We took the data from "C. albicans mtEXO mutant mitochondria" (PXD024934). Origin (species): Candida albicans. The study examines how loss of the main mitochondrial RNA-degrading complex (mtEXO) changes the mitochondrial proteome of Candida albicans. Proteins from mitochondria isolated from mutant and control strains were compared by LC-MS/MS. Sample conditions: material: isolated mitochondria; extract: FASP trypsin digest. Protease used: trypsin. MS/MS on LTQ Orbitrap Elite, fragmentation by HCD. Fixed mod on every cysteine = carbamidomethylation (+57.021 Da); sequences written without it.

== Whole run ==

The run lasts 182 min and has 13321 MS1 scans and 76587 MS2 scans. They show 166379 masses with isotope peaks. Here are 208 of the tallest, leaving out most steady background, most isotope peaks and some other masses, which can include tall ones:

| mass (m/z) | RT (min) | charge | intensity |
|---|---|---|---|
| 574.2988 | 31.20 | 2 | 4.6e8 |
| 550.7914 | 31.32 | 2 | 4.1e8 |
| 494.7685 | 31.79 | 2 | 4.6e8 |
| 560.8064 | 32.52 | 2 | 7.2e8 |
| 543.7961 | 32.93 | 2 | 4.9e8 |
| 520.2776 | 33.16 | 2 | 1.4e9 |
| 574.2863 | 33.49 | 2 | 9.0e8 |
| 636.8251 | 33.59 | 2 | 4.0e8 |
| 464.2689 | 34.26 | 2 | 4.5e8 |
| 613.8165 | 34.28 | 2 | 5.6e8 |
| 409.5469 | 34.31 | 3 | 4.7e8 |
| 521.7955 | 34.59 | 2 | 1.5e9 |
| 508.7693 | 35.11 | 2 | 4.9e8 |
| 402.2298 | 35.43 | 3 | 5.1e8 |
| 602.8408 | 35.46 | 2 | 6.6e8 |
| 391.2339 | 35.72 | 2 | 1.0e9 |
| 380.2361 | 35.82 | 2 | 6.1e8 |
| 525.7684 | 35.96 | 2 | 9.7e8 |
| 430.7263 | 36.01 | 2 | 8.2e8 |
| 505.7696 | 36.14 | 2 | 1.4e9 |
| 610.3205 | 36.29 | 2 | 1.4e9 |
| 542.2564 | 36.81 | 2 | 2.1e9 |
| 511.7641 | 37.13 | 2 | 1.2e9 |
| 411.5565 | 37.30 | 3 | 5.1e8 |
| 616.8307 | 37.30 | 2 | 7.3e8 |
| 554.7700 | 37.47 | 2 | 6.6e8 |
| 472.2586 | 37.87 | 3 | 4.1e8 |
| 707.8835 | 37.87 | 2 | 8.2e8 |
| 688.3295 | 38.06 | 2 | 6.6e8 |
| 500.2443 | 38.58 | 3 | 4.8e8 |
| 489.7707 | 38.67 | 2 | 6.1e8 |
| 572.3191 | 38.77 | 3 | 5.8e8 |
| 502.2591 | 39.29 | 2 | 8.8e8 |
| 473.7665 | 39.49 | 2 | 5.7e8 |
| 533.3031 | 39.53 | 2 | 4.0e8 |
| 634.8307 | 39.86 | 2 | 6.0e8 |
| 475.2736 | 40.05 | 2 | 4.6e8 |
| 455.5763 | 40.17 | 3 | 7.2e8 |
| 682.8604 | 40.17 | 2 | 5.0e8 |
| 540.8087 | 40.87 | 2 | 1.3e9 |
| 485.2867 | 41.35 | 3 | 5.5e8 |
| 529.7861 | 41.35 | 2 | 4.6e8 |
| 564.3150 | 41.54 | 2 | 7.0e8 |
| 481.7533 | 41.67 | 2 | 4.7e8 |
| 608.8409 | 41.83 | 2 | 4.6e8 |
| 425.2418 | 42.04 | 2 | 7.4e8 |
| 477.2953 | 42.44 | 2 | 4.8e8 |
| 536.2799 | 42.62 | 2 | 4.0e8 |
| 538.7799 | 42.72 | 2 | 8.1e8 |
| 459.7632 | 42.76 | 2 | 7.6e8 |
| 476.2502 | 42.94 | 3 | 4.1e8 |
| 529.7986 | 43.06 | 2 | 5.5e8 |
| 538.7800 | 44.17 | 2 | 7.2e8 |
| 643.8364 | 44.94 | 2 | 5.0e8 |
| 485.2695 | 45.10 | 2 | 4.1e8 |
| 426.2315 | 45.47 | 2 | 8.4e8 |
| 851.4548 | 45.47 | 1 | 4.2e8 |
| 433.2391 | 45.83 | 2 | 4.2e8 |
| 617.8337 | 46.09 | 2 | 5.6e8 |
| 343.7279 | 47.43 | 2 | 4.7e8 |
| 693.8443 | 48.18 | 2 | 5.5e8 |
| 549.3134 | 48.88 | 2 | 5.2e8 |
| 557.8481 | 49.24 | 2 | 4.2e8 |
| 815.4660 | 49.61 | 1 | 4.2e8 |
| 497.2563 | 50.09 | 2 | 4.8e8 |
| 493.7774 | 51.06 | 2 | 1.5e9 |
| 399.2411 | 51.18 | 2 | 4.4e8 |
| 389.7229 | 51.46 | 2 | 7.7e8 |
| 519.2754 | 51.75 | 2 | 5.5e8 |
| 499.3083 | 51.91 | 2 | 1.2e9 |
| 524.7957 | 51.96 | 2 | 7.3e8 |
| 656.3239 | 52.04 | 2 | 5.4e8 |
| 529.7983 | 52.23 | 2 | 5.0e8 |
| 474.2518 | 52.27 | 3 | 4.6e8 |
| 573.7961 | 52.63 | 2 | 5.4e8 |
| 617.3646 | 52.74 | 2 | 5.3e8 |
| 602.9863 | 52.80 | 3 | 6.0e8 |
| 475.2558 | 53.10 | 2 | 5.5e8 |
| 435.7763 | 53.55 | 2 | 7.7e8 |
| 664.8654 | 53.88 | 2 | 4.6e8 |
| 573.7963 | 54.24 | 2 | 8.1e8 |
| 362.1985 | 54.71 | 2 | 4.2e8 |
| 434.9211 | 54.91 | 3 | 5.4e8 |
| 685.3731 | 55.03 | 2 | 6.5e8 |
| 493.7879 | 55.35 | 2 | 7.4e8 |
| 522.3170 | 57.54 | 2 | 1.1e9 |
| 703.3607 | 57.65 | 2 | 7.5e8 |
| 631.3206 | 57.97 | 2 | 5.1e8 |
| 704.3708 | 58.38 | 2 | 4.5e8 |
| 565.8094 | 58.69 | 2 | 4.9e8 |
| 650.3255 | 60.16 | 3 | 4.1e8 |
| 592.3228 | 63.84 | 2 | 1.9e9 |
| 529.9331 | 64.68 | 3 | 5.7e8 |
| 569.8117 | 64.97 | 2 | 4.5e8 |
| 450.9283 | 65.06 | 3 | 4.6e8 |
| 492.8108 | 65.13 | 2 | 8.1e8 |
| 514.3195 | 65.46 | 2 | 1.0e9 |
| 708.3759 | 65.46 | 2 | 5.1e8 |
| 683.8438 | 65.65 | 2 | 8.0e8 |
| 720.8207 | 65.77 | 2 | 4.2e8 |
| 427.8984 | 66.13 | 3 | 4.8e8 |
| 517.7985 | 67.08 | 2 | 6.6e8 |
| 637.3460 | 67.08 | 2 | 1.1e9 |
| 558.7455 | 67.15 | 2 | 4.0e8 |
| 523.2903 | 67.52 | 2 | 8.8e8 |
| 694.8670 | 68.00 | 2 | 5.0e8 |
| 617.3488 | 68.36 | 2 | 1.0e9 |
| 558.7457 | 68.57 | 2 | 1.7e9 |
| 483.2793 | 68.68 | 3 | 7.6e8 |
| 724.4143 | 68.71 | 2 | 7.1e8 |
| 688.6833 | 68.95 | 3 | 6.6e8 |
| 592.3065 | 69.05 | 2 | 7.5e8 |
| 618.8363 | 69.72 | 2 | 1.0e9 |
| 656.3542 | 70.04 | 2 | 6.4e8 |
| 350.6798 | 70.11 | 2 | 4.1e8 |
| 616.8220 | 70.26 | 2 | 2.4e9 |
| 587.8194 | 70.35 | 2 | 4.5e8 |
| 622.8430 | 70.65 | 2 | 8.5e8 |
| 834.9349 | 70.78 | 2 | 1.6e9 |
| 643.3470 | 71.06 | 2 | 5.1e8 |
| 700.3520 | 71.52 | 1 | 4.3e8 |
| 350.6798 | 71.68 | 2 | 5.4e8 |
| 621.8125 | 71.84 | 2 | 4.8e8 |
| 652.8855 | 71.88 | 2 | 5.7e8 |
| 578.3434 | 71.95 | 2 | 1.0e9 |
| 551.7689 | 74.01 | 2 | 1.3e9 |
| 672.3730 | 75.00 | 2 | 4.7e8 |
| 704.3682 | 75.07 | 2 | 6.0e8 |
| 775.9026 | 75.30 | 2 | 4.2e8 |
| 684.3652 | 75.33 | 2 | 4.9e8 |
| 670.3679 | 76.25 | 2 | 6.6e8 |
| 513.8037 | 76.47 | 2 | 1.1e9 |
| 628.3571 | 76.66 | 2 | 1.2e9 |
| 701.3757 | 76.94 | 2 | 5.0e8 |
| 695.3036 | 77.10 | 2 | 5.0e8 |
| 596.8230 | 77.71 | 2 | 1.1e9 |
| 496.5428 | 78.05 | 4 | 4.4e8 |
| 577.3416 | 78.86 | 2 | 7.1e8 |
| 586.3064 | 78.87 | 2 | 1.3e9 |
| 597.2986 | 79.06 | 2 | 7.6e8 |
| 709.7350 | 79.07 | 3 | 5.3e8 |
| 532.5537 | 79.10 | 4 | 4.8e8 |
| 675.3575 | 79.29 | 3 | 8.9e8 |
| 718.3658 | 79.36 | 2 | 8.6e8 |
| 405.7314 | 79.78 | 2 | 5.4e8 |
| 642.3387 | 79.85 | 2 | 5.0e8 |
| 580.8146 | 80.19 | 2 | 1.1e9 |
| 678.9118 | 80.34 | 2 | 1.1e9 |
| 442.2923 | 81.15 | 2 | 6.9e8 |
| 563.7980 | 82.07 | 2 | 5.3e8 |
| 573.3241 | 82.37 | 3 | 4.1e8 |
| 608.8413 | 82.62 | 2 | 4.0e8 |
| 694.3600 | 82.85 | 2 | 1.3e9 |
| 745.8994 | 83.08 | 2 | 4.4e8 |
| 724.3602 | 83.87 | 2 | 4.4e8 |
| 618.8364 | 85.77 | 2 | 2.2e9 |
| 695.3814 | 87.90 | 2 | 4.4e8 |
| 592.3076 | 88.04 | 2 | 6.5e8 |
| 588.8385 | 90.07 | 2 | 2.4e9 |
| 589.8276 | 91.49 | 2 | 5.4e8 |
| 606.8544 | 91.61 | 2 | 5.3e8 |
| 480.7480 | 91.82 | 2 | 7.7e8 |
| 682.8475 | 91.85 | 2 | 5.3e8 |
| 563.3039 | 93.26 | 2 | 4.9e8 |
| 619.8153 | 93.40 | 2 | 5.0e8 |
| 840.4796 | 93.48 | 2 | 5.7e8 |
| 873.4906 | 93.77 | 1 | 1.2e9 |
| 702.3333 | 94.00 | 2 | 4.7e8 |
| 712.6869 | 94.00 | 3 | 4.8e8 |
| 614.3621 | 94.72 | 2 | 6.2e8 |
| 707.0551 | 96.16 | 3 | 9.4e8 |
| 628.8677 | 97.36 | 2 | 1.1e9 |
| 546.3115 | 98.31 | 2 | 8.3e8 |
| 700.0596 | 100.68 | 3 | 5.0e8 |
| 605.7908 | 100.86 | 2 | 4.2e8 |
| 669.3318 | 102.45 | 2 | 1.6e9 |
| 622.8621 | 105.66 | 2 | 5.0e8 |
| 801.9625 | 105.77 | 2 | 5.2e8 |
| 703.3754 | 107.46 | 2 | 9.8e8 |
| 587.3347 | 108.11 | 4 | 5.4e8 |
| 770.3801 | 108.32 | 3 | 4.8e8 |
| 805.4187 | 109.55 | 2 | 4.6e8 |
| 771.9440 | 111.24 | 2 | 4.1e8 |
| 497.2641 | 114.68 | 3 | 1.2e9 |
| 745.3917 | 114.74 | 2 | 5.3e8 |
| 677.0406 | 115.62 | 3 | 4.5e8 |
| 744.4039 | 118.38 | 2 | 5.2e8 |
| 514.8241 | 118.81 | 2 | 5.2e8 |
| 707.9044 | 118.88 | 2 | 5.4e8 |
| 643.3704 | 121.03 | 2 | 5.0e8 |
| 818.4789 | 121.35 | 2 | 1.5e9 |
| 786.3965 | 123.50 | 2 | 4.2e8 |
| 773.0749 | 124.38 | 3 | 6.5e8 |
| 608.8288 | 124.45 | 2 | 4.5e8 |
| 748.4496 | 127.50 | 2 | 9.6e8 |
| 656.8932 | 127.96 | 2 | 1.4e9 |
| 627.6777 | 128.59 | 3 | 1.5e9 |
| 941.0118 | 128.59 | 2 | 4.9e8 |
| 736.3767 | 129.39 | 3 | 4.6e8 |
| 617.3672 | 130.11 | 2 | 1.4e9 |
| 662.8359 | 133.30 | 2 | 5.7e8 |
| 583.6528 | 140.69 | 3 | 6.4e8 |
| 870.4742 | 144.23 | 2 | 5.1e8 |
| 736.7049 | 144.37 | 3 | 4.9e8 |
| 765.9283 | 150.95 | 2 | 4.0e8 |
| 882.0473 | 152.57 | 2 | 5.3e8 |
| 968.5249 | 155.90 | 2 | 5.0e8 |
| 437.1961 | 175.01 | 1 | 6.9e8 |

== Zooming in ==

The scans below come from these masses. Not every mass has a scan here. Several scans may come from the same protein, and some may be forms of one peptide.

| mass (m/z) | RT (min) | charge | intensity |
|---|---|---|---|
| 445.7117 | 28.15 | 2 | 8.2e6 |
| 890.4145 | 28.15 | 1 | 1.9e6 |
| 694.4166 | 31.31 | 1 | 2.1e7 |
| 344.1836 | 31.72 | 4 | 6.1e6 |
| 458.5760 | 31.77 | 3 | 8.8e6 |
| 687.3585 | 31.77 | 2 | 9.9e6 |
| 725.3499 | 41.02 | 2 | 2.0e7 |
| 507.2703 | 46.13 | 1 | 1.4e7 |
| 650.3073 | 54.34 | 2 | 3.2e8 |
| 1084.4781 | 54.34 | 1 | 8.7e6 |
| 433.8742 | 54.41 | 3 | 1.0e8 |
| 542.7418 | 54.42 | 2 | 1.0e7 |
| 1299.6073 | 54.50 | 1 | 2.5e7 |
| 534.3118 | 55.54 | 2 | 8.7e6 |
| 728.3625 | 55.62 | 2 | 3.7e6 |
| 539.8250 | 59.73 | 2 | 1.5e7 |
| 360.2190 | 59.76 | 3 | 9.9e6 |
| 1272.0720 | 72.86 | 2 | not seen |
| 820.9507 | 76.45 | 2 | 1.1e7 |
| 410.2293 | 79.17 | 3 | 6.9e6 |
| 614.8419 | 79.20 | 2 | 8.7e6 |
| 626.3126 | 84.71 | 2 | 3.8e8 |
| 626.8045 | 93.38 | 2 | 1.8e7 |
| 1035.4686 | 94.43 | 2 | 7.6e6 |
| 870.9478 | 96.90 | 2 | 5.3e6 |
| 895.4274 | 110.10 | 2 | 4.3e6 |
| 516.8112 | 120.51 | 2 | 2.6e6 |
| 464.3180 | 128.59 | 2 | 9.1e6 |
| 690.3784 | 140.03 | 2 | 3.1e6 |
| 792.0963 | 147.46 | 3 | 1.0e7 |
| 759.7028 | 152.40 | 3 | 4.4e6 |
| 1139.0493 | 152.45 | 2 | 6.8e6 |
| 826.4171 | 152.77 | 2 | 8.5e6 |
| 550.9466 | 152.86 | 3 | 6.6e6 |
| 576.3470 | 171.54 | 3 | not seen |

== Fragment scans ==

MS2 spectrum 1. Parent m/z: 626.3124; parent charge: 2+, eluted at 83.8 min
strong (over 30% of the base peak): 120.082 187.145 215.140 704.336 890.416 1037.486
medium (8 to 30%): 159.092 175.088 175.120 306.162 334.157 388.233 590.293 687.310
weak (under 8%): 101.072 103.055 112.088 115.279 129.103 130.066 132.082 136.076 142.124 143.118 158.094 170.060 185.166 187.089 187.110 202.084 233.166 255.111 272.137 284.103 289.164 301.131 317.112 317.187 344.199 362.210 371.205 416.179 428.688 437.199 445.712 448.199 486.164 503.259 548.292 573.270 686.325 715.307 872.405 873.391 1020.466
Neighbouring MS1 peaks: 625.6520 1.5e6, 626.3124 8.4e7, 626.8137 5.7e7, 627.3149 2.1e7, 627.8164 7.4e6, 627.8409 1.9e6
Hits:
1. TLFWNSDVNR (0.99)
Source protein: Cytochrome c oxidase subunit (COX13, Q5ALV9)
Ion assignments: imm. R-NH3 = 112.09, imm. F = 120.08, y1-NH3 = 158.09, imm. W = 159.09, y1 = 175.12, a2 = 187.15, NS internal = 202.08, b2 = 215.14, y2-NH3 = 272.14, y2 = 289.16, WN internal = 301.13, FW-CO internal = 306.16, NSD internal = 317.11, FW internal = 334.16, b3-H2O = 344.20, b3 = 362.21, y3-NH3 = 371.21, y3 = 388.23, NSDV internal = 416.18, y7-NH3²⁺ = 437.20, y7²⁺ = 445.71, FWN internal = 448.20, y4 = 503.26, b4 = 548.29, y5-NH3 = 573.27, y5 = 590.29, y6-H2O = 686.33, y6-NH3 = 687.31, y6 = 704.34, y7-H2O = 872.41, y7-NH3 = 873.39, y7 = 890.42, y8-NH3 = 1020.47, y8 = 1037.49

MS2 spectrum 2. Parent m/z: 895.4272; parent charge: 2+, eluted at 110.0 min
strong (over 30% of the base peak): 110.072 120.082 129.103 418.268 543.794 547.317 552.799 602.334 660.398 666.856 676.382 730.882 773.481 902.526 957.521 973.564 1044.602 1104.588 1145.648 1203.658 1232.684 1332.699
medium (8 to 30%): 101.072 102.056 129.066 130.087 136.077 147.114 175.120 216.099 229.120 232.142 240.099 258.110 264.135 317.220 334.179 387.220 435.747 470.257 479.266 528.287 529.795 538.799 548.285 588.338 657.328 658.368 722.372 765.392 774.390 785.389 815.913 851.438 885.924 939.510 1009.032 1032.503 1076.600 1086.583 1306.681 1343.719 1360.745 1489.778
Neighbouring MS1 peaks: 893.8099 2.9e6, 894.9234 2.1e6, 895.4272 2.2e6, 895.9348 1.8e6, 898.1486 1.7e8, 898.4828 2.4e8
Hits:
1. ESEHDDEFIQTLIGR as its M+1 isotope (0.50)
Source protein: Nucleoporin NUP188 (NUP188, A0A1D8PEL3), if the peptide is right
Ion assignments: imm. Q = 101.07, a1 = 102.06, imm. H = 110.07, imm. F = 120.08, y1 = 175.12, y2 = 232.14, y9-H2O²⁺ = 529.80, y9²⁺ = 538.80, y12²⁺ = 722.37, p-H2O²⁺ = 885.92, y9 = 1076.60, y11 = 1306.68

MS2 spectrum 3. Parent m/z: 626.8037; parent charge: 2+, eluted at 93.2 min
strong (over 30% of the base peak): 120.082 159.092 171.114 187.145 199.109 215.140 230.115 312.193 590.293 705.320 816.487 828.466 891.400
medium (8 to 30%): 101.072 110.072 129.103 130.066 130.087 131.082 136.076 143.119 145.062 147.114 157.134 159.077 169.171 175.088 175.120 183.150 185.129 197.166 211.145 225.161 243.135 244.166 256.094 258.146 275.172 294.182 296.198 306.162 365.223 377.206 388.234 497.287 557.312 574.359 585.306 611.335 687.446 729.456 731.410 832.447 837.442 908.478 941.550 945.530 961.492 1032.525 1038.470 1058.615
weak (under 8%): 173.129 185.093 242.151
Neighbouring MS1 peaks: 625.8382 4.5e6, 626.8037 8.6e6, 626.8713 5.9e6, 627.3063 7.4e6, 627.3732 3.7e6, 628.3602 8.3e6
Relative to scan 1, this peptide measures about 0.98 Da heavier. Recurring here: that scan's b2, y1, y3 and y5. Moved by the same mass: scan 1's y6 to 705.32, y7 to 891.40, y8 to 1038.47.
Hits:
1. TLFWN[Deamidated]SDVNR (0.99)
Source protein: Cytochrome c oxidase subunit (COX13, Q5ALV9)
Ion assignments: imm. F = 120.08, imm. W = 159.09, y1 = 175.12, a2 = 187.15, b2 = 215.14, y3 = 388.23, y5 = 590.29, y6 = 705.32, y7 = 891.40, y8 = 1038.47

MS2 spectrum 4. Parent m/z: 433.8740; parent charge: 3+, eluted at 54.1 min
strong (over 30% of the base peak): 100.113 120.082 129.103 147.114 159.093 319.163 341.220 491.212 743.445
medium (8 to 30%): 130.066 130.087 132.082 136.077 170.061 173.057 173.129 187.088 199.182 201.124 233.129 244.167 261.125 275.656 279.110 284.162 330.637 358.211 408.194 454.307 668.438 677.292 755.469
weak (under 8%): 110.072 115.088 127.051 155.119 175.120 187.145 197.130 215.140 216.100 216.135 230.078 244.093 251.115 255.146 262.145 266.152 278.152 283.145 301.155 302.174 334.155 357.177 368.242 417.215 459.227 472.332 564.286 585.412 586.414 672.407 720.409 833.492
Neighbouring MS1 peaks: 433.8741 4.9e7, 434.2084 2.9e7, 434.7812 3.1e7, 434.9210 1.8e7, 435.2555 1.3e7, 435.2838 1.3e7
Hits:
1. SKPYFWGDGDK (0.99)
Source protein: Cytochrome c oxidase subunit (COX13, Q5ALV9)
Ion assignments: imm. F = 120.08, y1-H2O = 129.10, y1-NH3 = 130.09, imm. Y = 136.08, y1 = 147.11, imm. W = 159.09, b2 = 216.14, GDG internal = 230.08, y3-H2O = 301.16, y3 = 319.16, y6-NH3²⁺ = 330.64, PYF internal = 408.19, b4-NH3 = 459.23, y5 = 491.21, y6 = 677.29

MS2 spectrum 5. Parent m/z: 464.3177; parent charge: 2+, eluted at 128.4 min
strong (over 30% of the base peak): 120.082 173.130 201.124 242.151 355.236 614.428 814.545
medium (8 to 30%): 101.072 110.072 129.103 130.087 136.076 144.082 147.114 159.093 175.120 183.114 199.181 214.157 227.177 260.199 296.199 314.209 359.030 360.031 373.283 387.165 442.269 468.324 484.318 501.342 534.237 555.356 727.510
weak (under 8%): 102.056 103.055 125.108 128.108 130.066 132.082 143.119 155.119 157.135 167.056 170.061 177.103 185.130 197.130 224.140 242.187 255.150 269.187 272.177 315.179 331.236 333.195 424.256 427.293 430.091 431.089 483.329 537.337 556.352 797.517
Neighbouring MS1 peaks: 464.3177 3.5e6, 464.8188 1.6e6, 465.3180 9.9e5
Hits:
1. LSLLQILK (0.99)
Source protein: Nucleoporin NUP188 (NUP188, A0A1D8PEL3)
Ion assignments: imm. Q = 101.07, y1-H2O = 129.10, y1-NH3 = 130.09, y1 = 147.11, a2 = 173.13, b2-H2O = 183.11, b2 = 201.12, y2-H2O = 242.19, y2 = 260.20, b3-H2O = 296.20, b3 = 314.21, LLQ internal = 355.24, y3 = 373.28, b4 = 427.29, SLLQ internal = 442.27, LLQI internal = 468.32, y4-H2O = 483.33, y4-NH3 = 484.32, y4 = 501.34, b5-H2O = 537.34, b5 = 555.36, y5 = 614.43, y6 = 727.51, y7-NH3 = 797.52, y7 = 814.55

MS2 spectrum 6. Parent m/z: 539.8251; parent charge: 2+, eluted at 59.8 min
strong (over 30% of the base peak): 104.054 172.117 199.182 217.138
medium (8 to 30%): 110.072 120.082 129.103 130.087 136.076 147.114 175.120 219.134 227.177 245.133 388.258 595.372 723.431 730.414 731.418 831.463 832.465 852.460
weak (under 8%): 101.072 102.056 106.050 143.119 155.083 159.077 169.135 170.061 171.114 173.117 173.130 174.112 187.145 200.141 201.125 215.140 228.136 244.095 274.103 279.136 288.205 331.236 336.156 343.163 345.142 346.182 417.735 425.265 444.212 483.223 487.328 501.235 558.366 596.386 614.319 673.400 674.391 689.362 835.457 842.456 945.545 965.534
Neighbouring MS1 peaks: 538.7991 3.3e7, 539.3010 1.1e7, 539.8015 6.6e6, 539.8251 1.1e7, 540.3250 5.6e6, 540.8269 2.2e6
Hits:
1. LLEQGLHLR (0.99)
Source protein: Nucleoporin NUP188 (NUP188, A0A1D8PEL3)
Ion assignments: imm. Q = 101.07, imm. E = 102.06, imm. H = 110.07, y1 = 175.12, a2 = 199.18, b2 = 227.18, y2 = 288.21, y7-H2O²⁺ = 417.74, y3 = 425.27, y5 = 595.37, y6 = 723.43

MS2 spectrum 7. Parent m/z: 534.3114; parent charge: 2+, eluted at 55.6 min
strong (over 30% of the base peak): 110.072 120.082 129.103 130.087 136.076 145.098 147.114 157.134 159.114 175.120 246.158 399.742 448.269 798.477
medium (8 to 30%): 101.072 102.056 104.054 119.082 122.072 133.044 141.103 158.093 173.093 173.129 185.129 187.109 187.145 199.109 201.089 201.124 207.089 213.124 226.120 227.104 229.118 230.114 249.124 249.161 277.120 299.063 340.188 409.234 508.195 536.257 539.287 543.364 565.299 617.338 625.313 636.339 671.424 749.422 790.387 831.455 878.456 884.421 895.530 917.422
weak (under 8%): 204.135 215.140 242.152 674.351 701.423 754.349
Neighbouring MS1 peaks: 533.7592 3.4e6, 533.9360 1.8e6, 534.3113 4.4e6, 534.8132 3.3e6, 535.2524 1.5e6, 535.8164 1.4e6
Hits:
1. TAPPQLEAIK (0.90)
Source protein: Nucleoporin NUP188 (NUP188, A0A1D8PEL3)
Ion assignments: imm. Q = 101.07, imm. E = 102.06, y1-H2O = 129.10, y1-NH3 = 130.09, a2 = 145.10, y1 = 147.11, b2 = 173.09, a3 = 242.15, y7²⁺ = 399.74, y8²⁺ = 448.27, PQLEA internal = 539.29, PPQLE internal = 565.30, PPQLEA internal = 636.34, y6 = 701.42, y7 = 798.48, y8 = 895.53

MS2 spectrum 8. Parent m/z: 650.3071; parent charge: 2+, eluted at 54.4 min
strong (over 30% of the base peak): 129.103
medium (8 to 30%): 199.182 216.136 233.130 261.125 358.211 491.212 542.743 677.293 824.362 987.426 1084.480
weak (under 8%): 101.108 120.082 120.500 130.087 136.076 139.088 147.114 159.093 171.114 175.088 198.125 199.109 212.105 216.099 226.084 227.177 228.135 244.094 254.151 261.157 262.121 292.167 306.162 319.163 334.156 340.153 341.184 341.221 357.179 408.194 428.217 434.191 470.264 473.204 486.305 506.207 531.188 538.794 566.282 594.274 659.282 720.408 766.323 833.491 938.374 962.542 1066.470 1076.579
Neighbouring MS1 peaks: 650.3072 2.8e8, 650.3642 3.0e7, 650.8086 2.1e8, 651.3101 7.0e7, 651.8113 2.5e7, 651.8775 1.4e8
The same neutral mass as scan 4, in a different charge state and at about the same time. Shared peaks include scan 4's b2, y1, y3, y5 and y6.
Hits:
1. SKPYFWGDGDK (0.99)
Source protein: Cytochrome c oxidase subunit (COX13, Q5ALV9)
Ion assignments: imm. K = 101.11, imm. F = 120.08, y1-H2O = 129.10, y1-NH3 = 130.09, imm. Y = 136.08, y1 = 147.11, imm. W = 159.09, b2-H2O = 198.13, b2-NH3 = 199.11, b2 = 216.14, y3 = 319.16, PYF internal = 408.19, y4 = 434.19, y5-H2O = 473.20, y5 = 491.21, FWGD internal = 506.21, y9²⁺ = 542.74, PYFW internal = 594.27, y6-H2O = 659.28, y6 = 677.29, PYFWGD internal = 766.32, y7 = 824.36, y8 = 987.43, y9-H2O = 1066.47, y9 = 1084.48

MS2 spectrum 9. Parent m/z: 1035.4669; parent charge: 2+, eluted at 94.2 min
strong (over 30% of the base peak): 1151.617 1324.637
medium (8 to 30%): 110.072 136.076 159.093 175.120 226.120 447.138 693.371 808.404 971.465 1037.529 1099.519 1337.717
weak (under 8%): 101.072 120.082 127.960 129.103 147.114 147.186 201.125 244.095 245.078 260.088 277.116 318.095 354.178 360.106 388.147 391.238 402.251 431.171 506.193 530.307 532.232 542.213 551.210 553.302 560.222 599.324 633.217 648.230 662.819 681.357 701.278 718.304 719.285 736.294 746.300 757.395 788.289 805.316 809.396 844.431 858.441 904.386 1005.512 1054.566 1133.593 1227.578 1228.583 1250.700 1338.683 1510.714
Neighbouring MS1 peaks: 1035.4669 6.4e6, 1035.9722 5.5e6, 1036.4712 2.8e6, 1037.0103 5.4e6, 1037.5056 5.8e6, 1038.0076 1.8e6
Hits:
1. LSDDEWPQQYDYQNIR (0.99)
Source protein: Cytochrome c oxidase subunit (COX13, Q5ALV9)
Ion assignments: imm. Q = 101.07, imm. Y = 136.08, imm. W = 159.09, y1 = 175.12, b2 = 201.13, SDD internal = 318.10, PQQ internal = 354.18, DDE internal = 360.11, y3 = 402.25, SDDE internal = 447.14, y4 = 530.31, b5-H2O = 542.21, b5 = 560.22, y10²⁺ = 662.82, y5 = 693.37, a6 = 718.30, b6 = 746.30, y6 = 808.40, y7 = 971.47, y8 = 1099.52, y9 = 1227.58, y9 13C = 1228.58, y10 = 1324.64, y11 = 1510.71

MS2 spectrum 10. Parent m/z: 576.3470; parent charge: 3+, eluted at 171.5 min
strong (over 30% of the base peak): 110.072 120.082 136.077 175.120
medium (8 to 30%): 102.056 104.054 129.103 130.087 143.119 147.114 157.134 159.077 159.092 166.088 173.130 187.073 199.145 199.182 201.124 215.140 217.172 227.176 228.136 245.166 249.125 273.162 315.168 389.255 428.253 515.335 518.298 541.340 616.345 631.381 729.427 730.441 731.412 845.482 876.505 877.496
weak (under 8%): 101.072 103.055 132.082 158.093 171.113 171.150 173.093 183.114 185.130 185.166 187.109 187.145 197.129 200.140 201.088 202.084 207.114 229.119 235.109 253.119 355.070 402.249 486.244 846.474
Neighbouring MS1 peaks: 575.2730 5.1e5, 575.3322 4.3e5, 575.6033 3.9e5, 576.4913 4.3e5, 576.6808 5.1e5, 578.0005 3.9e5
Hits:
1. LLSNLLNLDVLETIR as its M+1 isotope (0.99)
Source protein: Nucleoporin NUP188 (NUP188, A0A1D8PEL3)
Ion assignments: imm. E = 102.06, y1-NH3 = 158.09, y1 = 175.12, a2 = 199.18, b2 = 227.18, LSN internal = 315.17, y3 = 389.26, b4 = 428.25, y4 = 518.30, b5 = 541.34, y5 = 631.38, y6 = 730.44, y7 = 845.48

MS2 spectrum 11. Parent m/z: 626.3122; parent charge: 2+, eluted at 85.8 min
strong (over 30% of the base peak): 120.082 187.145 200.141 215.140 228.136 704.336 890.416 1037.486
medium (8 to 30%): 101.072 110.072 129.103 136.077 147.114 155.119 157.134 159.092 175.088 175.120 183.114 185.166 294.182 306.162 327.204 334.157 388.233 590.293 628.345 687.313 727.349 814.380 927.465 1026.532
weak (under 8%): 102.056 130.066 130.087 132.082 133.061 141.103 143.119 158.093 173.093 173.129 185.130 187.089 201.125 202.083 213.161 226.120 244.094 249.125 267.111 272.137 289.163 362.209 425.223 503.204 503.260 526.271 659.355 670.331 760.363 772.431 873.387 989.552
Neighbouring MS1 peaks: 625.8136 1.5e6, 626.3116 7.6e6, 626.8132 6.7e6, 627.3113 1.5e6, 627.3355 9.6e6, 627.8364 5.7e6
Same precursor as scan 1, but 2 min later. The peaks in common include scan 1's y1, y2, y3, y4, y5, y6, y7 and y8.
Hits:
1. TLFWNSDVNR (0.99)
Source protein: Cytochrome c oxidase subunit (COX13, Q5ALV9)
Ion assignments: imm. F = 120.08, y1-NH3 = 158.09, imm. W = 159.09, y1 = 175.12, a2 = 187.15, NS internal = 202.08, b2 = 215.14, y2-NH3 = 272.14, y2 = 289.16, FW-CO internal = 306.16, FW internal = 334.16, b3 = 362.21, y3 = 388.23, y4 = 503.26, y5 = 590.29, y6-NH3 = 687.31, y6 = 704.34, y7-NH3 = 873.39, y7 = 890.42, y8 = 1037.49

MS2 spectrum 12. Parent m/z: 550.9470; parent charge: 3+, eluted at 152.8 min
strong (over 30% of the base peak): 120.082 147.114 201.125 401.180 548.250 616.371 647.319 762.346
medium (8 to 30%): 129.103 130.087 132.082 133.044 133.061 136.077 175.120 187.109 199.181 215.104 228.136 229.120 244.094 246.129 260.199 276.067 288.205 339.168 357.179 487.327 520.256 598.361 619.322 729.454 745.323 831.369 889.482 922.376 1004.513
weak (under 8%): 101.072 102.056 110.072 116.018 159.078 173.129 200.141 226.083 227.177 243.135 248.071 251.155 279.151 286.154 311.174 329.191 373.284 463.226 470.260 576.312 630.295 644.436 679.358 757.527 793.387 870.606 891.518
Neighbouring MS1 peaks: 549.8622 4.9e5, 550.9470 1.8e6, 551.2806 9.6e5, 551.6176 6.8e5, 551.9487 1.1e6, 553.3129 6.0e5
Hits:
1. REDFVDCIENLLK (0.99)
Source protein: Nucleoporin NUP188 (NUP188, A0A1D8PEL3)
Ion assignments: imm. E = 102.06, imm. F = 120.08, y1-H2O = 129.10, y1-NH3 = 130.09, imm. C(cam) = 133.04, y1 = 147.11, VD-CO internal = 187.11, LL-CO internal = 199.18, NL-CO internal = 200.14, VD internal = 215.10, EN-H2O internal = 226.08, LL internal = 227.18, NL internal = 228.14, IE internal = 243.14, EN internal = 244.09, DC-CO internal = 248.07, y2 = 260.20, DC internal = 276.07, b2 = 286.15, IEN-H2O internal = 339.17, IEN internal = 357.18, y3 = 373.28, b3 = 401.18, y4 = 487.33, a4 = 520.26, b4 = 548.25, y5-H2O = 598.36, y5 = 616.37, a5 = 619.32, b5-NH3 = 630.30, b5 = 647.32, y6 = 729.45, b6-NH3 = 745.32, b6 = 762.35, y7 = 889.48, b7 = 922.38, y8 = 1004.51

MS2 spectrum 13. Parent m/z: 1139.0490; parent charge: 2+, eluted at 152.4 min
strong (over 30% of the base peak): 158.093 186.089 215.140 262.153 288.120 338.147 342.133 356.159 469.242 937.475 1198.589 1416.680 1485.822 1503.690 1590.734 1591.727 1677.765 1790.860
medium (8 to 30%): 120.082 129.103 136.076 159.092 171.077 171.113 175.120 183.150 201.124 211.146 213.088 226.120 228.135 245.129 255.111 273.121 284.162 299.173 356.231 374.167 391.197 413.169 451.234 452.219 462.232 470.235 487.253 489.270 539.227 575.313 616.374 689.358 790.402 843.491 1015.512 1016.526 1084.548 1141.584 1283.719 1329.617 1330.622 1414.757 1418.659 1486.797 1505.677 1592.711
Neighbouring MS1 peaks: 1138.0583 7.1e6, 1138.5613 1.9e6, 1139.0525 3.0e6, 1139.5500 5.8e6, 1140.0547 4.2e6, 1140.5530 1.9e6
Hits:
1. NASTLLSSSSMNFFTNLAESR (0.99)
Source protein: Nucleoporin NUP188 (NUP188, A0A1D8PEL3)
Ion assignments: imm. F = 120.08, a2 = 158.09, y1 = 175.12, b2 = 186.09, LS internal = 201.12, TL internal = 215.14, NL internal = 228.14, a3 = 245.13, b3-H2O = 255.11, y2 = 262.15, b3 = 273.12, AES internal = 288.12, NLA internal = 299.17, b4-H2O = 356.16, b4 = 374.17, y3 = 391.20, y4 = 462.23, b5-H2O = 469.24, b5 = 487.25, y5 = 575.31, y6 = 689.36, y7 = 790.40, y8 = 937.48, y9 = 1084.55, y10 = 1198.59, y11 = 1329.62, y11 13C = 1330.62, y12 = 1416.68, y13 = 1503.69, y14 = 1590.73, y14 13C = 1591.73, y15 = 1677.77, y16 = 1790.86

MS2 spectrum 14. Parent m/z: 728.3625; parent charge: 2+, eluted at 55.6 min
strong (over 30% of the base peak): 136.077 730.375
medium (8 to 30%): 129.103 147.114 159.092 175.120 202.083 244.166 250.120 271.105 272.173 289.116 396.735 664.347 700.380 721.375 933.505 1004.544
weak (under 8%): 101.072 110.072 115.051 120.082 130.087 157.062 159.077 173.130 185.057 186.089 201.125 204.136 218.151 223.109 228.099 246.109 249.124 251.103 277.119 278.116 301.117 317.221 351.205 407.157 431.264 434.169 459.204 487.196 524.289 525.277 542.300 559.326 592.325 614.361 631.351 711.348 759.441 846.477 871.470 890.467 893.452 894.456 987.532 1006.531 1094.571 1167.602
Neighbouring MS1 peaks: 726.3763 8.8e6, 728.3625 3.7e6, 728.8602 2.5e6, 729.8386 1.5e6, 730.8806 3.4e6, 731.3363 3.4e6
Hits:
1. SNSYASSSIQNLGK (0.99)
Source protein: Nucleoporin NUP188 (NUP188, A0A1D8PEL3)
Ion assignments: imm. Q = 101.07, y1-H2O = 129.10, y1-NH3 = 130.09, imm. Y = 136.08, y1 = 147.11, b2-NH3 = 185.06, b2 = 202.08, y2 = 204.14, ASS-H2O internal = 228.10, ASS internal = 246.11, b3-H2O = 271.11, b3 = 289.12, y3 = 317.22, y4 = 431.26, b4-H2O = 434.17, y5-NH3 = 542.30, y5 = 559.33, y7 = 759.44, y8 = 846.48, y9 = 933.51, y10 = 1004.54, y11 = 1167.60

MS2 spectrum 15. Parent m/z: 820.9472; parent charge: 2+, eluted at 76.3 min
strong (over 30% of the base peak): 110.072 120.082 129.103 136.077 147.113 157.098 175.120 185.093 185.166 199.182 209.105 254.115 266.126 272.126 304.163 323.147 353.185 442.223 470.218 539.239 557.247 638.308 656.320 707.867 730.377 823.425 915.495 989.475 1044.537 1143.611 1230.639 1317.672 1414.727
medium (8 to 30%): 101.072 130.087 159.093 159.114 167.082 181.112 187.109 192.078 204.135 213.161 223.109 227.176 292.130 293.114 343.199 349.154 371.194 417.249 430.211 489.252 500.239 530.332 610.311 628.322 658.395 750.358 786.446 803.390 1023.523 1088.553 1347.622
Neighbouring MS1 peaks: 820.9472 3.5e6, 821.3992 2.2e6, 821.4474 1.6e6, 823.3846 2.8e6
Hits:
1. IIPSSVEEQQIIER (0.99)
Source protein: Nucleoporin NUP188 (NUP188, A0A1D8PEL3)
Ion assignments: imm. Q = 101.07, y1 = 175.12, a2 = 199.18, b2 = 227.18, PSS-H2O internal = 254.12, PSS internal = 272.13, y2 = 304.16, PSSV internal = 371.19, y3 = 417.25, PSSVE internal = 500.24, y4 = 530.33, y5 = 658.40, y12²⁺ = 707.87, y6 = 786.45, y7 = 915.50, y8 = 1044.54, y9 = 1143.61, y10 = 1230.64, y11 = 1317.67, y12 = 1414.73

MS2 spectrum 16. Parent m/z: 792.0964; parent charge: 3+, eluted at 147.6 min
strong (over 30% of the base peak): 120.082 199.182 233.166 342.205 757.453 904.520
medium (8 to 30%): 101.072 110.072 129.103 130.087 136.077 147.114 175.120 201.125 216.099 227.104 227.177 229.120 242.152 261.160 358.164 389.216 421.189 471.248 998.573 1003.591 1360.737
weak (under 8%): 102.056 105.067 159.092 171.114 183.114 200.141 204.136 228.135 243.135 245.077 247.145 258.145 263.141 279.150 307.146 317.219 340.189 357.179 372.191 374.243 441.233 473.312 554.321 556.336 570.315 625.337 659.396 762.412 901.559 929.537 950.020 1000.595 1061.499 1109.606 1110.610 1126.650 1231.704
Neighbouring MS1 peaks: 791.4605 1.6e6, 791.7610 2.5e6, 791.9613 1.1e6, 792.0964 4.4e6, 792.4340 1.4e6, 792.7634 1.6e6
Hits:
1. FLSQFNLSQLEHTINLVNQK as its M+1 isotope (0.80)
Source protein: Nucleoporin NUP188 (NUP188, A0A1D8PEL3), if the peptide is right
Ion assignments: imm. Q = 101.07, imm. E = 102.06, imm. H = 110.07, imm. F = 120.08, y1-H2O = 129.10, y1-NH3 = 130.09, y1 = 147.11, a2 = 233.17, y2-NH3 = 258.15, b2 = 261.16, y3-NH3 = 372.19, y3 = 389.22, y13²⁺ = 762.41, y8 = 929.54

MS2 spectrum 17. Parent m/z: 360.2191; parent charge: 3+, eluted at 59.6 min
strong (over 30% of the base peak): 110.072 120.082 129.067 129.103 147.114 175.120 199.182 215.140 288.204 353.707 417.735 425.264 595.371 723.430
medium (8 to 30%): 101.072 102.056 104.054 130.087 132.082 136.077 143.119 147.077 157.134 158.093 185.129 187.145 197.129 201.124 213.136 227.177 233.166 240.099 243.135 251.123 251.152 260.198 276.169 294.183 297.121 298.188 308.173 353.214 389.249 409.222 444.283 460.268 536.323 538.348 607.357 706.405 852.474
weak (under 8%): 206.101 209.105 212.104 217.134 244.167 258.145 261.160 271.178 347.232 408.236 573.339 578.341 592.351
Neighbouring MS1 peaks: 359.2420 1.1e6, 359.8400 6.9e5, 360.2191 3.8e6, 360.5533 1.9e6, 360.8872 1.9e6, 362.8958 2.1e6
The same neutral mass as scan 6, at another charge and at about the same time. The peaks in common include scan 6's b2, y1, y2, y3, y5 and y6.
Hits:
1. LLEQGLHLR (0.99)
Source protein: Nucleoporin NUP188 (NUP188, A0A1D8PEL3)
Ion assignments: imm. Q = 101.07, imm. E = 102.06, imm. H = 110.07, y1-NH3 = 158.09, y1 = 175.12, a2 = 199.18, y3²⁺ = 213.14, LE-CO internal = 215.14, b2 = 227.18, LE internal = 243.14, LH internal = 251.15, y2-NH3 = 271.18, y2 = 288.20, y5²⁺ = 298.19, GLH internal = 308.17, y6-NH3²⁺ = 353.71, y3-NH3 = 408.24, y7-H2O²⁺ = 417.74, y3 = 425.26, y4 = 538.35, y5-NH3 = 578.34, y5 = 595.37, y6-NH3 = 706.41, y6 = 723.43, y7 = 852.47

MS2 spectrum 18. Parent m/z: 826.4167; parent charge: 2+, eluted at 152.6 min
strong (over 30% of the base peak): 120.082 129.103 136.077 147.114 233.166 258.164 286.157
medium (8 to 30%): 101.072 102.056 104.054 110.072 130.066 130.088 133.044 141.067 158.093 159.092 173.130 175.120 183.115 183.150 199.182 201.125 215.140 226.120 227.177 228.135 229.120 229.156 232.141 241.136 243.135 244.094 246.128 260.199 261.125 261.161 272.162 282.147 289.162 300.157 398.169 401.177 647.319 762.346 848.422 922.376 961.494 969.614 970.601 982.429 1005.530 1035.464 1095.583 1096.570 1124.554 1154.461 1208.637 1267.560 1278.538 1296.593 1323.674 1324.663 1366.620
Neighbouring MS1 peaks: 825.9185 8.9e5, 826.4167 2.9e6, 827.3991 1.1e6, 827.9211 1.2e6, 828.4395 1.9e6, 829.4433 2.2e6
Hits:
1. REDFVDCIENLLK as its M+1 isotope (0.99)
Source protein: Nucleoporin NUP188 (NUP188, A0A1D8PEL3)
Ion assignments: imm. E = 102.06, imm. F = 120.08, y1-H2O = 129.10, y1-NH3 = 130.09, imm. C(cam) = 133.04, y1 = 147.11, y2 = 260.20, b3 = 401.18, b5 = 647.32, b6 = 762.35, b7 = 922.38, b8 = 1035.46, b10 = 1278.54

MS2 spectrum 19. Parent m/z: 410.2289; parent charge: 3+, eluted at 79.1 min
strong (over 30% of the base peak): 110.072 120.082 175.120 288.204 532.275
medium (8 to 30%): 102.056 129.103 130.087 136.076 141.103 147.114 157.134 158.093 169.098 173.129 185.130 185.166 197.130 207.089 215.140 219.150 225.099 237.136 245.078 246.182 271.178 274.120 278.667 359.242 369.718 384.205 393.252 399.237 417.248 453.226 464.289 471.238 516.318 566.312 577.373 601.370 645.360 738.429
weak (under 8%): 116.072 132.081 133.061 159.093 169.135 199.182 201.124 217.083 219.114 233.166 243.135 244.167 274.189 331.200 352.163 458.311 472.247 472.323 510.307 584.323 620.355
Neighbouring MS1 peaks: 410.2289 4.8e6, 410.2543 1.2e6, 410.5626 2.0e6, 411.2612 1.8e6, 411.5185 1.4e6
Hits:
1. FVHSLIDEIR (0.99)
Source protein: Nucleoporin NUP188 (NUP188, A0A1D8PEL3)
Ion assignments: imm. E = 102.06, imm. H = 110.07, imm. F = 120.08, y1-NH3 = 158.09, SL-CO internal = 173.13, y1 = 175.12, SL internal = 201.12, HS-H2O internal = 207.09, EI-CO internal = 215.14, DE-CO internal = 217.08, a2 = 219.15, HS internal = 225.10, VH internal = 237.14, EI internal = 243.14, DE internal = 245.08, y2-NH3 = 271.18, y2 = 288.20, b3 = 384.21, y3-H2O = 399.24, y3 = 417.25, b4-H2O = 453.23, b4 = 471.24, y4 = 532.28, b5-H2O = 566.31, b5 = 584.32, y5 = 645.36

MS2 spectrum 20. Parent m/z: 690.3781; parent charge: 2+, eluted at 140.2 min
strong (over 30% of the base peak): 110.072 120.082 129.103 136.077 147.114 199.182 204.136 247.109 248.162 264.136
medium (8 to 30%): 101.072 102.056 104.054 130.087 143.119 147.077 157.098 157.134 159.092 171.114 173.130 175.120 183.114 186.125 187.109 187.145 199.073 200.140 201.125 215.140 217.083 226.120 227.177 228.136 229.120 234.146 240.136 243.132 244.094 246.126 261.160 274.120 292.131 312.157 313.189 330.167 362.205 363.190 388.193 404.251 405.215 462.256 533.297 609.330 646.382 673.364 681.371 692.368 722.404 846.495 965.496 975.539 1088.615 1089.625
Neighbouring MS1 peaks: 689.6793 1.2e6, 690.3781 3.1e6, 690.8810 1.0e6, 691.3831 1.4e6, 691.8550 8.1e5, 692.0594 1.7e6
Hits:
1. QYLESLIESIGK (0.99)
Source protein: a variant or close relative of Nucleoporin NUP188 (NUP188, A0A1D8PEL3)
Ion assignments: a1 = 101.07, imm. E = 102.06, y1-H2O = 129.10, y1-NH3 = 130.09, imm. Y = 136.08, y1 = 147.11, y2-H2O = 186.13, y2-NH3 = 187.11, y2 = 204.14, a2 = 264.14, b2-H2O = 274.12, b2 = 292.13, LES-H2O internal = 312.16, LES internal = 330.17, b3-NH3 = 388.19, y4 = 404.25, b3 = 405.22, y5 = 533.30, y6 = 646.38, p-H2O²⁺ = 681.37, y8 = 846.50, y9 = 975.54, y10 = 1088.62, y10 13C = 1089.63

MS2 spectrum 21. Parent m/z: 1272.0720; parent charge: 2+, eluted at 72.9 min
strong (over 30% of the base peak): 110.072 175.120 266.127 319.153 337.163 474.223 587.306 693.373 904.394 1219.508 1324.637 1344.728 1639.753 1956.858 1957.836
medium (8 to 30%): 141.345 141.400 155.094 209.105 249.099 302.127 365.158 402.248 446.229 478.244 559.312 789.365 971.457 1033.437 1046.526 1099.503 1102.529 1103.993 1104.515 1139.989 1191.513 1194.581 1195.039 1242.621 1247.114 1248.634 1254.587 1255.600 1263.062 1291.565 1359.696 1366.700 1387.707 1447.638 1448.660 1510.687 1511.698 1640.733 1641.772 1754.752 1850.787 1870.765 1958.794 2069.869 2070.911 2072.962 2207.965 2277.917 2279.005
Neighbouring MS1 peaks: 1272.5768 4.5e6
Against scan 9, this peptide measures about 473.21 Da heavier. Recurring here: that scan's y1, y3, y5, y7, y8, y10 and y11. Moved by the same mass: that scan's b5 to 1033.44 (b9 here), b6 to 1219.51 (b10 here).
Hits:
1. HQAHLSDDEWPQQYDYQNIR (0.99)
Source protein: Cytochrome c oxidase subunit (COX13, Q5ALV9)
Ion assignments: imm. H = 110.07, y1 = 175.12, AH internal = 209.11, b2-NH3 = 249.10, b2 = 266.13, b3-H2O = 319.15, b3 = 337.16, y3 = 402.25, a4 = 446.23, b4 = 474.22, a5 = 559.31, b5 = 587.31, y5 = 693.37, b7 = 789.37, b8 = 904.39, y7 = 971.46, b9 = 1033.44, y8 = 1099.50, y17²⁺ = 1103.99, y19-NH3²⁺ = 1195.04, b10 = 1219.51, p-H2O²⁺ = 1263.06, y10 = 1324.64, y11 = 1510.69, y11 13C = 1511.70, y12 = 1639.75, y13 = 1754.75, b15 = 1850.79, y15 = 1956.86

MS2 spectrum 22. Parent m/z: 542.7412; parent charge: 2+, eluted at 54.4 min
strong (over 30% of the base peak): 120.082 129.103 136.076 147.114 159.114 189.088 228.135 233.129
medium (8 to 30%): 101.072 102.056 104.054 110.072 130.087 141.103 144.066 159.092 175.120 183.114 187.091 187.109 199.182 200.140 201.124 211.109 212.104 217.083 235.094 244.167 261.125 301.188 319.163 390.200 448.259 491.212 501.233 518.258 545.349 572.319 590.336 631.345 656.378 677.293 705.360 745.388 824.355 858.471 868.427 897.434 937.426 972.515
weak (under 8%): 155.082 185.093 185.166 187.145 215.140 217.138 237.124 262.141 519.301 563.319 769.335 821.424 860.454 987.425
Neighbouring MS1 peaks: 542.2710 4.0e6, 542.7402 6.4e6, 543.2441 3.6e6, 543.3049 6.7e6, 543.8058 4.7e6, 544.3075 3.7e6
Relative to scan 8, the neutral mass is about 215.13 Da lighter. Shared peaks include scan 8's y1, y3, y5, y6, y7 and y8.
Hits:
1. PYFWGDGDK (0.99)
Source protein: Cytochrome c oxidase subunit (COX13, Q5ALV9)
Ion assignments: imm. F = 120.08, y1-H2O = 129.10, y1-NH3 = 130.09, imm. Y = 136.08, y1 = 147.11, imm. W = 159.09, a2 = 233.13, b2 = 261.13, y2 = 262.14, y3 = 319.16, y5 = 491.21, y6 = 677.29, y7 = 824.36, y8 = 987.43

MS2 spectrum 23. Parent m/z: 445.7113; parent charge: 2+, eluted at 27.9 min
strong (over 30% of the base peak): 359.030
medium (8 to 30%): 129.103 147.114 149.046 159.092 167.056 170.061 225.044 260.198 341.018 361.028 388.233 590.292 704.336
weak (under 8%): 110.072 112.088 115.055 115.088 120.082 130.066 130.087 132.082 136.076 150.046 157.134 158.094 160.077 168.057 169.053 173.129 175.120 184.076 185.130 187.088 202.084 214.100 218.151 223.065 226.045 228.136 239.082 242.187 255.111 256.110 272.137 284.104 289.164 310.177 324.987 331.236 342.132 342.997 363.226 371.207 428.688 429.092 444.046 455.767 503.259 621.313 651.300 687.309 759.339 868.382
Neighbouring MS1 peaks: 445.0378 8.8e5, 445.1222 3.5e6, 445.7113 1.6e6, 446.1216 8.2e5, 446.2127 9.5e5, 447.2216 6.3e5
Compared with scan 11, this peptide measures about 361.20 Da lighter. Shared peaks include scan 11's y1, y2, y3, y4, y5 and y6.
Hits:
1. WNSDVNR (0.99)
Source protein: Cytochrome c oxidase subunit (COX13, Q5ALV9)
Ion assignments: imm. R-NH3 = 112.09, y1-NH3 = 158.09, imm. W = 159.09, y1 = 175.12, y2-NH3 = 272.14, b2-NH3 = 284.10, y2 = 289.16, y3-NH3 = 371.21, y3 = 388.23, y4 = 503.26, y5 = 590.29, y6-NH3 = 687.31, y6 = 704.34

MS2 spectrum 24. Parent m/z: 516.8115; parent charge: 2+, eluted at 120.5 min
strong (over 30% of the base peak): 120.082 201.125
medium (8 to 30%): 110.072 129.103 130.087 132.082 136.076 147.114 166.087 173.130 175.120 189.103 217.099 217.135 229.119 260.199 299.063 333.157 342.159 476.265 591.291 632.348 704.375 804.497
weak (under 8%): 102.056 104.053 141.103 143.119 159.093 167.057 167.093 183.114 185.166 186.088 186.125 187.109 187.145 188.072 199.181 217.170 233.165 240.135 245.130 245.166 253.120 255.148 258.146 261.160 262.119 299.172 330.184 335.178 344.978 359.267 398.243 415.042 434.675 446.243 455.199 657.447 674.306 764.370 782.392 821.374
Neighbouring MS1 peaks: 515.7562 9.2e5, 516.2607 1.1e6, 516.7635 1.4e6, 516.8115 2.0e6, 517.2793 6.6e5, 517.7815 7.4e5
Hits:
1. DLFNAIVIK (0.35)
2. LDQFGLVIK (0.15)
The fragments do not clearly separate these candidates.
Source protein: Nucleoporin NUP188 (NUP188, A0A1D8PEL3), if the peptide is right
Ion assignments under the best match: imm. F = 120.08, y1-H2O = 129.10, y1-NH3 = 130.09, y1 = 147.11, a2 = 201.13, b2 = 229.12, y2 = 260.20, NAI internal = 299.17, FNA internal = 333.16, y3 = 359.27, NAIV internal = 398.24, LFNA internal = 446.24, y7 = 804.50

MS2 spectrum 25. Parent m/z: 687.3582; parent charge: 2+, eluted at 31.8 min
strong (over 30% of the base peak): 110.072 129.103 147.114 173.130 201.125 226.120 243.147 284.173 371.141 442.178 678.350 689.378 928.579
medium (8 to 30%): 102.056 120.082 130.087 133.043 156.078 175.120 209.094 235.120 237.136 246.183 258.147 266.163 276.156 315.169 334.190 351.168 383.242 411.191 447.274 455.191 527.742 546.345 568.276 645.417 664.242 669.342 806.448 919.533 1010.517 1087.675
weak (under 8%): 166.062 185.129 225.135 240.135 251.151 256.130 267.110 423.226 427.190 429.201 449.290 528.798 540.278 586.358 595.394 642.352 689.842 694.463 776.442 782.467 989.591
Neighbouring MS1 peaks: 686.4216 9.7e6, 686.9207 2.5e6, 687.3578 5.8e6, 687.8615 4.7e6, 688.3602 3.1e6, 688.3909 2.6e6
Hits:
1. TSEHLKPSAFEK (0.99)
Source protein: Nucleoporin NUP188 (NUP188, A0A1D8PEL3)
Ion assignments: imm. E = 102.06, imm. H = 110.07, imm. F = 120.08, y1-H2O = 129.10, y1-NH3 = 130.09, y1 = 147.11, PSA internal = 256.13, y2-H2O = 258.15, y2 = 276.16, y3 = 423.23, b4 = 455.19, y9²⁺ = 528.80, a5 = 540.28, b5 = 568.28, y6 = 678.35, y7 = 806.45, y8 = 919.53
Further peaks fit a co-eluting peptide: SINKPHVLVVHK [z=2] - b2 = 201.13, y2 = 284.17, b3 = 315.17, y3 = 383.24, y5 = 595.39, y6 = 694.46, b7 = 776.44, y8 = 928.58, b10 = 1087.68

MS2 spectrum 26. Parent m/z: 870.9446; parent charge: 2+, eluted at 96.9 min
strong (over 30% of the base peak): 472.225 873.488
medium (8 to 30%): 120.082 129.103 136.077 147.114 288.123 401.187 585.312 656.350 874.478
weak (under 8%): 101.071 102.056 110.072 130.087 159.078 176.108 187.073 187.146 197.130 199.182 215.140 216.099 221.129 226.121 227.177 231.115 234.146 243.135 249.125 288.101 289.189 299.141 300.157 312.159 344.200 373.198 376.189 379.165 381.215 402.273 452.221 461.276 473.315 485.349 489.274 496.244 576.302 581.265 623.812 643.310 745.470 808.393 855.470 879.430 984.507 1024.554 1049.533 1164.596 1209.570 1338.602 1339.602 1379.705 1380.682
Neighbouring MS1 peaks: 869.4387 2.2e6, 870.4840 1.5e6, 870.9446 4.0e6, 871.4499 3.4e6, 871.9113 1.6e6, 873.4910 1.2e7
Hits:
1. FTITNYQPSLDSNLK (0.90)
Source protein: Nucleoporin NUP188 (NUP188, A0A1D8PEL3)
Ion assignments: imm. Q = 101.07, imm. F = 120.08, y1-H2O = 129.10, y1-NH3 = 130.09, imm. Y = 136.08, y1 = 147.11, a2 = 221.13, b2-H2O = 231.12, b2 = 249.13, b3-H2O = 344.20, y4 = 461.28, y5 = 576.30, y8-H2O = 855.47, y9-NH3 = 984.51, y10 = 1164.60

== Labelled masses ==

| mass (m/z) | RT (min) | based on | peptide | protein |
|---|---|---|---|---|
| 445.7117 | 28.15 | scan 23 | WNSDVNR | COX13 |
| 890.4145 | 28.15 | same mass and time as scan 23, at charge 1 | WNSDVNR | COX13 |
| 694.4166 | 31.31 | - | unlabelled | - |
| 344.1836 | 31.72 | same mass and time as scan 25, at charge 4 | TSEHLKPSAFEK | NUP188 |
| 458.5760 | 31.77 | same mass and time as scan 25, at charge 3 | TSEHLKPSAFEK | NUP188 |
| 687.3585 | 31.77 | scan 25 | TSEHLKPSAFEK | NUP188 |
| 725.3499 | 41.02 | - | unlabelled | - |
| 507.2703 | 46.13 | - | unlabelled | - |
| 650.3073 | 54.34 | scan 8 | SKPYFWGDGDK | COX13 |
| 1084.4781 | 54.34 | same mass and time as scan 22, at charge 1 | PYFWGDGDK | COX13 |
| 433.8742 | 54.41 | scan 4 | SKPYFWGDGDK | COX13 |
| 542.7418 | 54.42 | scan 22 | PYFWGDGDK | COX13 |
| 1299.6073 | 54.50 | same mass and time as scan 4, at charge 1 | SKPYFWGDGDK | COX13 |
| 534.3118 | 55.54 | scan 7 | TAPPQLEAIK | NUP188 |
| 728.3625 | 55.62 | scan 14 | SNSYASSSIQNLGK | NUP188 |
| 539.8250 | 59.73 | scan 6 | LLEQGLHLR | NUP188 |
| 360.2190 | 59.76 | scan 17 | LLEQGLHLR | NUP188 |
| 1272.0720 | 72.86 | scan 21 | HQAHLSDDEWPQQYDYQNIR | COX13 |
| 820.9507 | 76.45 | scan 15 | IIPSSVEEQQIIER | NUP188 |
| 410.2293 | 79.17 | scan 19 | FVHSLIDEIR | NUP188 |
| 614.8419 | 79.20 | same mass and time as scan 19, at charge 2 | FVHSLIDEIR | NUP188 |
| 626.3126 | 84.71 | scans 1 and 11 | TLFWNSDVNR | COX13 |
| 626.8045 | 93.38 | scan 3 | TLFWN[Deamidated]SDVNR | COX13 |
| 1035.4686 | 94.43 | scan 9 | LSDDEWPQQYDYQNIR | COX13 |
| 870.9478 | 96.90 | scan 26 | FTITNYQPSLDSNLK | NUP188 |
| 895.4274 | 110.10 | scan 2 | ESEHDDEFIQTLIGR as its M+1 isotope (uncertain) | NUP188, if the peptide is right |
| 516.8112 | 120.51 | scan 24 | DLFNAIVIK (only a guess) | NUP188, if the peptide is right |
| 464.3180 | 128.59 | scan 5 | LSLLQILK | NUP188 |
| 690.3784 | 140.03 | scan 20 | QYLESLIESIGK | a variant or close relative of NUP188 |
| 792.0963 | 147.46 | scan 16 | FLSQFNLSQLEHTINLVNQK as its M+1 isotope (uncertain) | NUP188, if the peptide is right |
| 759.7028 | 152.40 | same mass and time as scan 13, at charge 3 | NASTLLSSSSMNFFTNLAESR | NUP188 |
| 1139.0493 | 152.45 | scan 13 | NASTLLSSSSMNFFTNLAESR | NUP188 |
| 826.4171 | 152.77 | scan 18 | REDFVDCIENLLK as its M+1 isotope | NUP188 |
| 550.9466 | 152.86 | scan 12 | REDFVDCIENLLK | NUP188 |
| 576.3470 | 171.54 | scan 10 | LLSNLLNLDVLETIR as its M+1 isotope | NUP188 |

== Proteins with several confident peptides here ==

- Scans 1, 3, 4, 8, 9, 11, 21, 22 and 23: 6 peptides of Cytochrome c oxidase subunit (COX13, Q5ALV9). These scans cover residues 89-129 of its 134 residues.
- Scans 5, 6, 7, 10, 12, 13, 14, 15, 17, 18, 19, 20, 25 and 26: 12 peptides of Nucleoporin NUP188 (NUP188, A0A1D8PEL3) or of its close relatives. Scans 2, 16 and 24 may belong here too.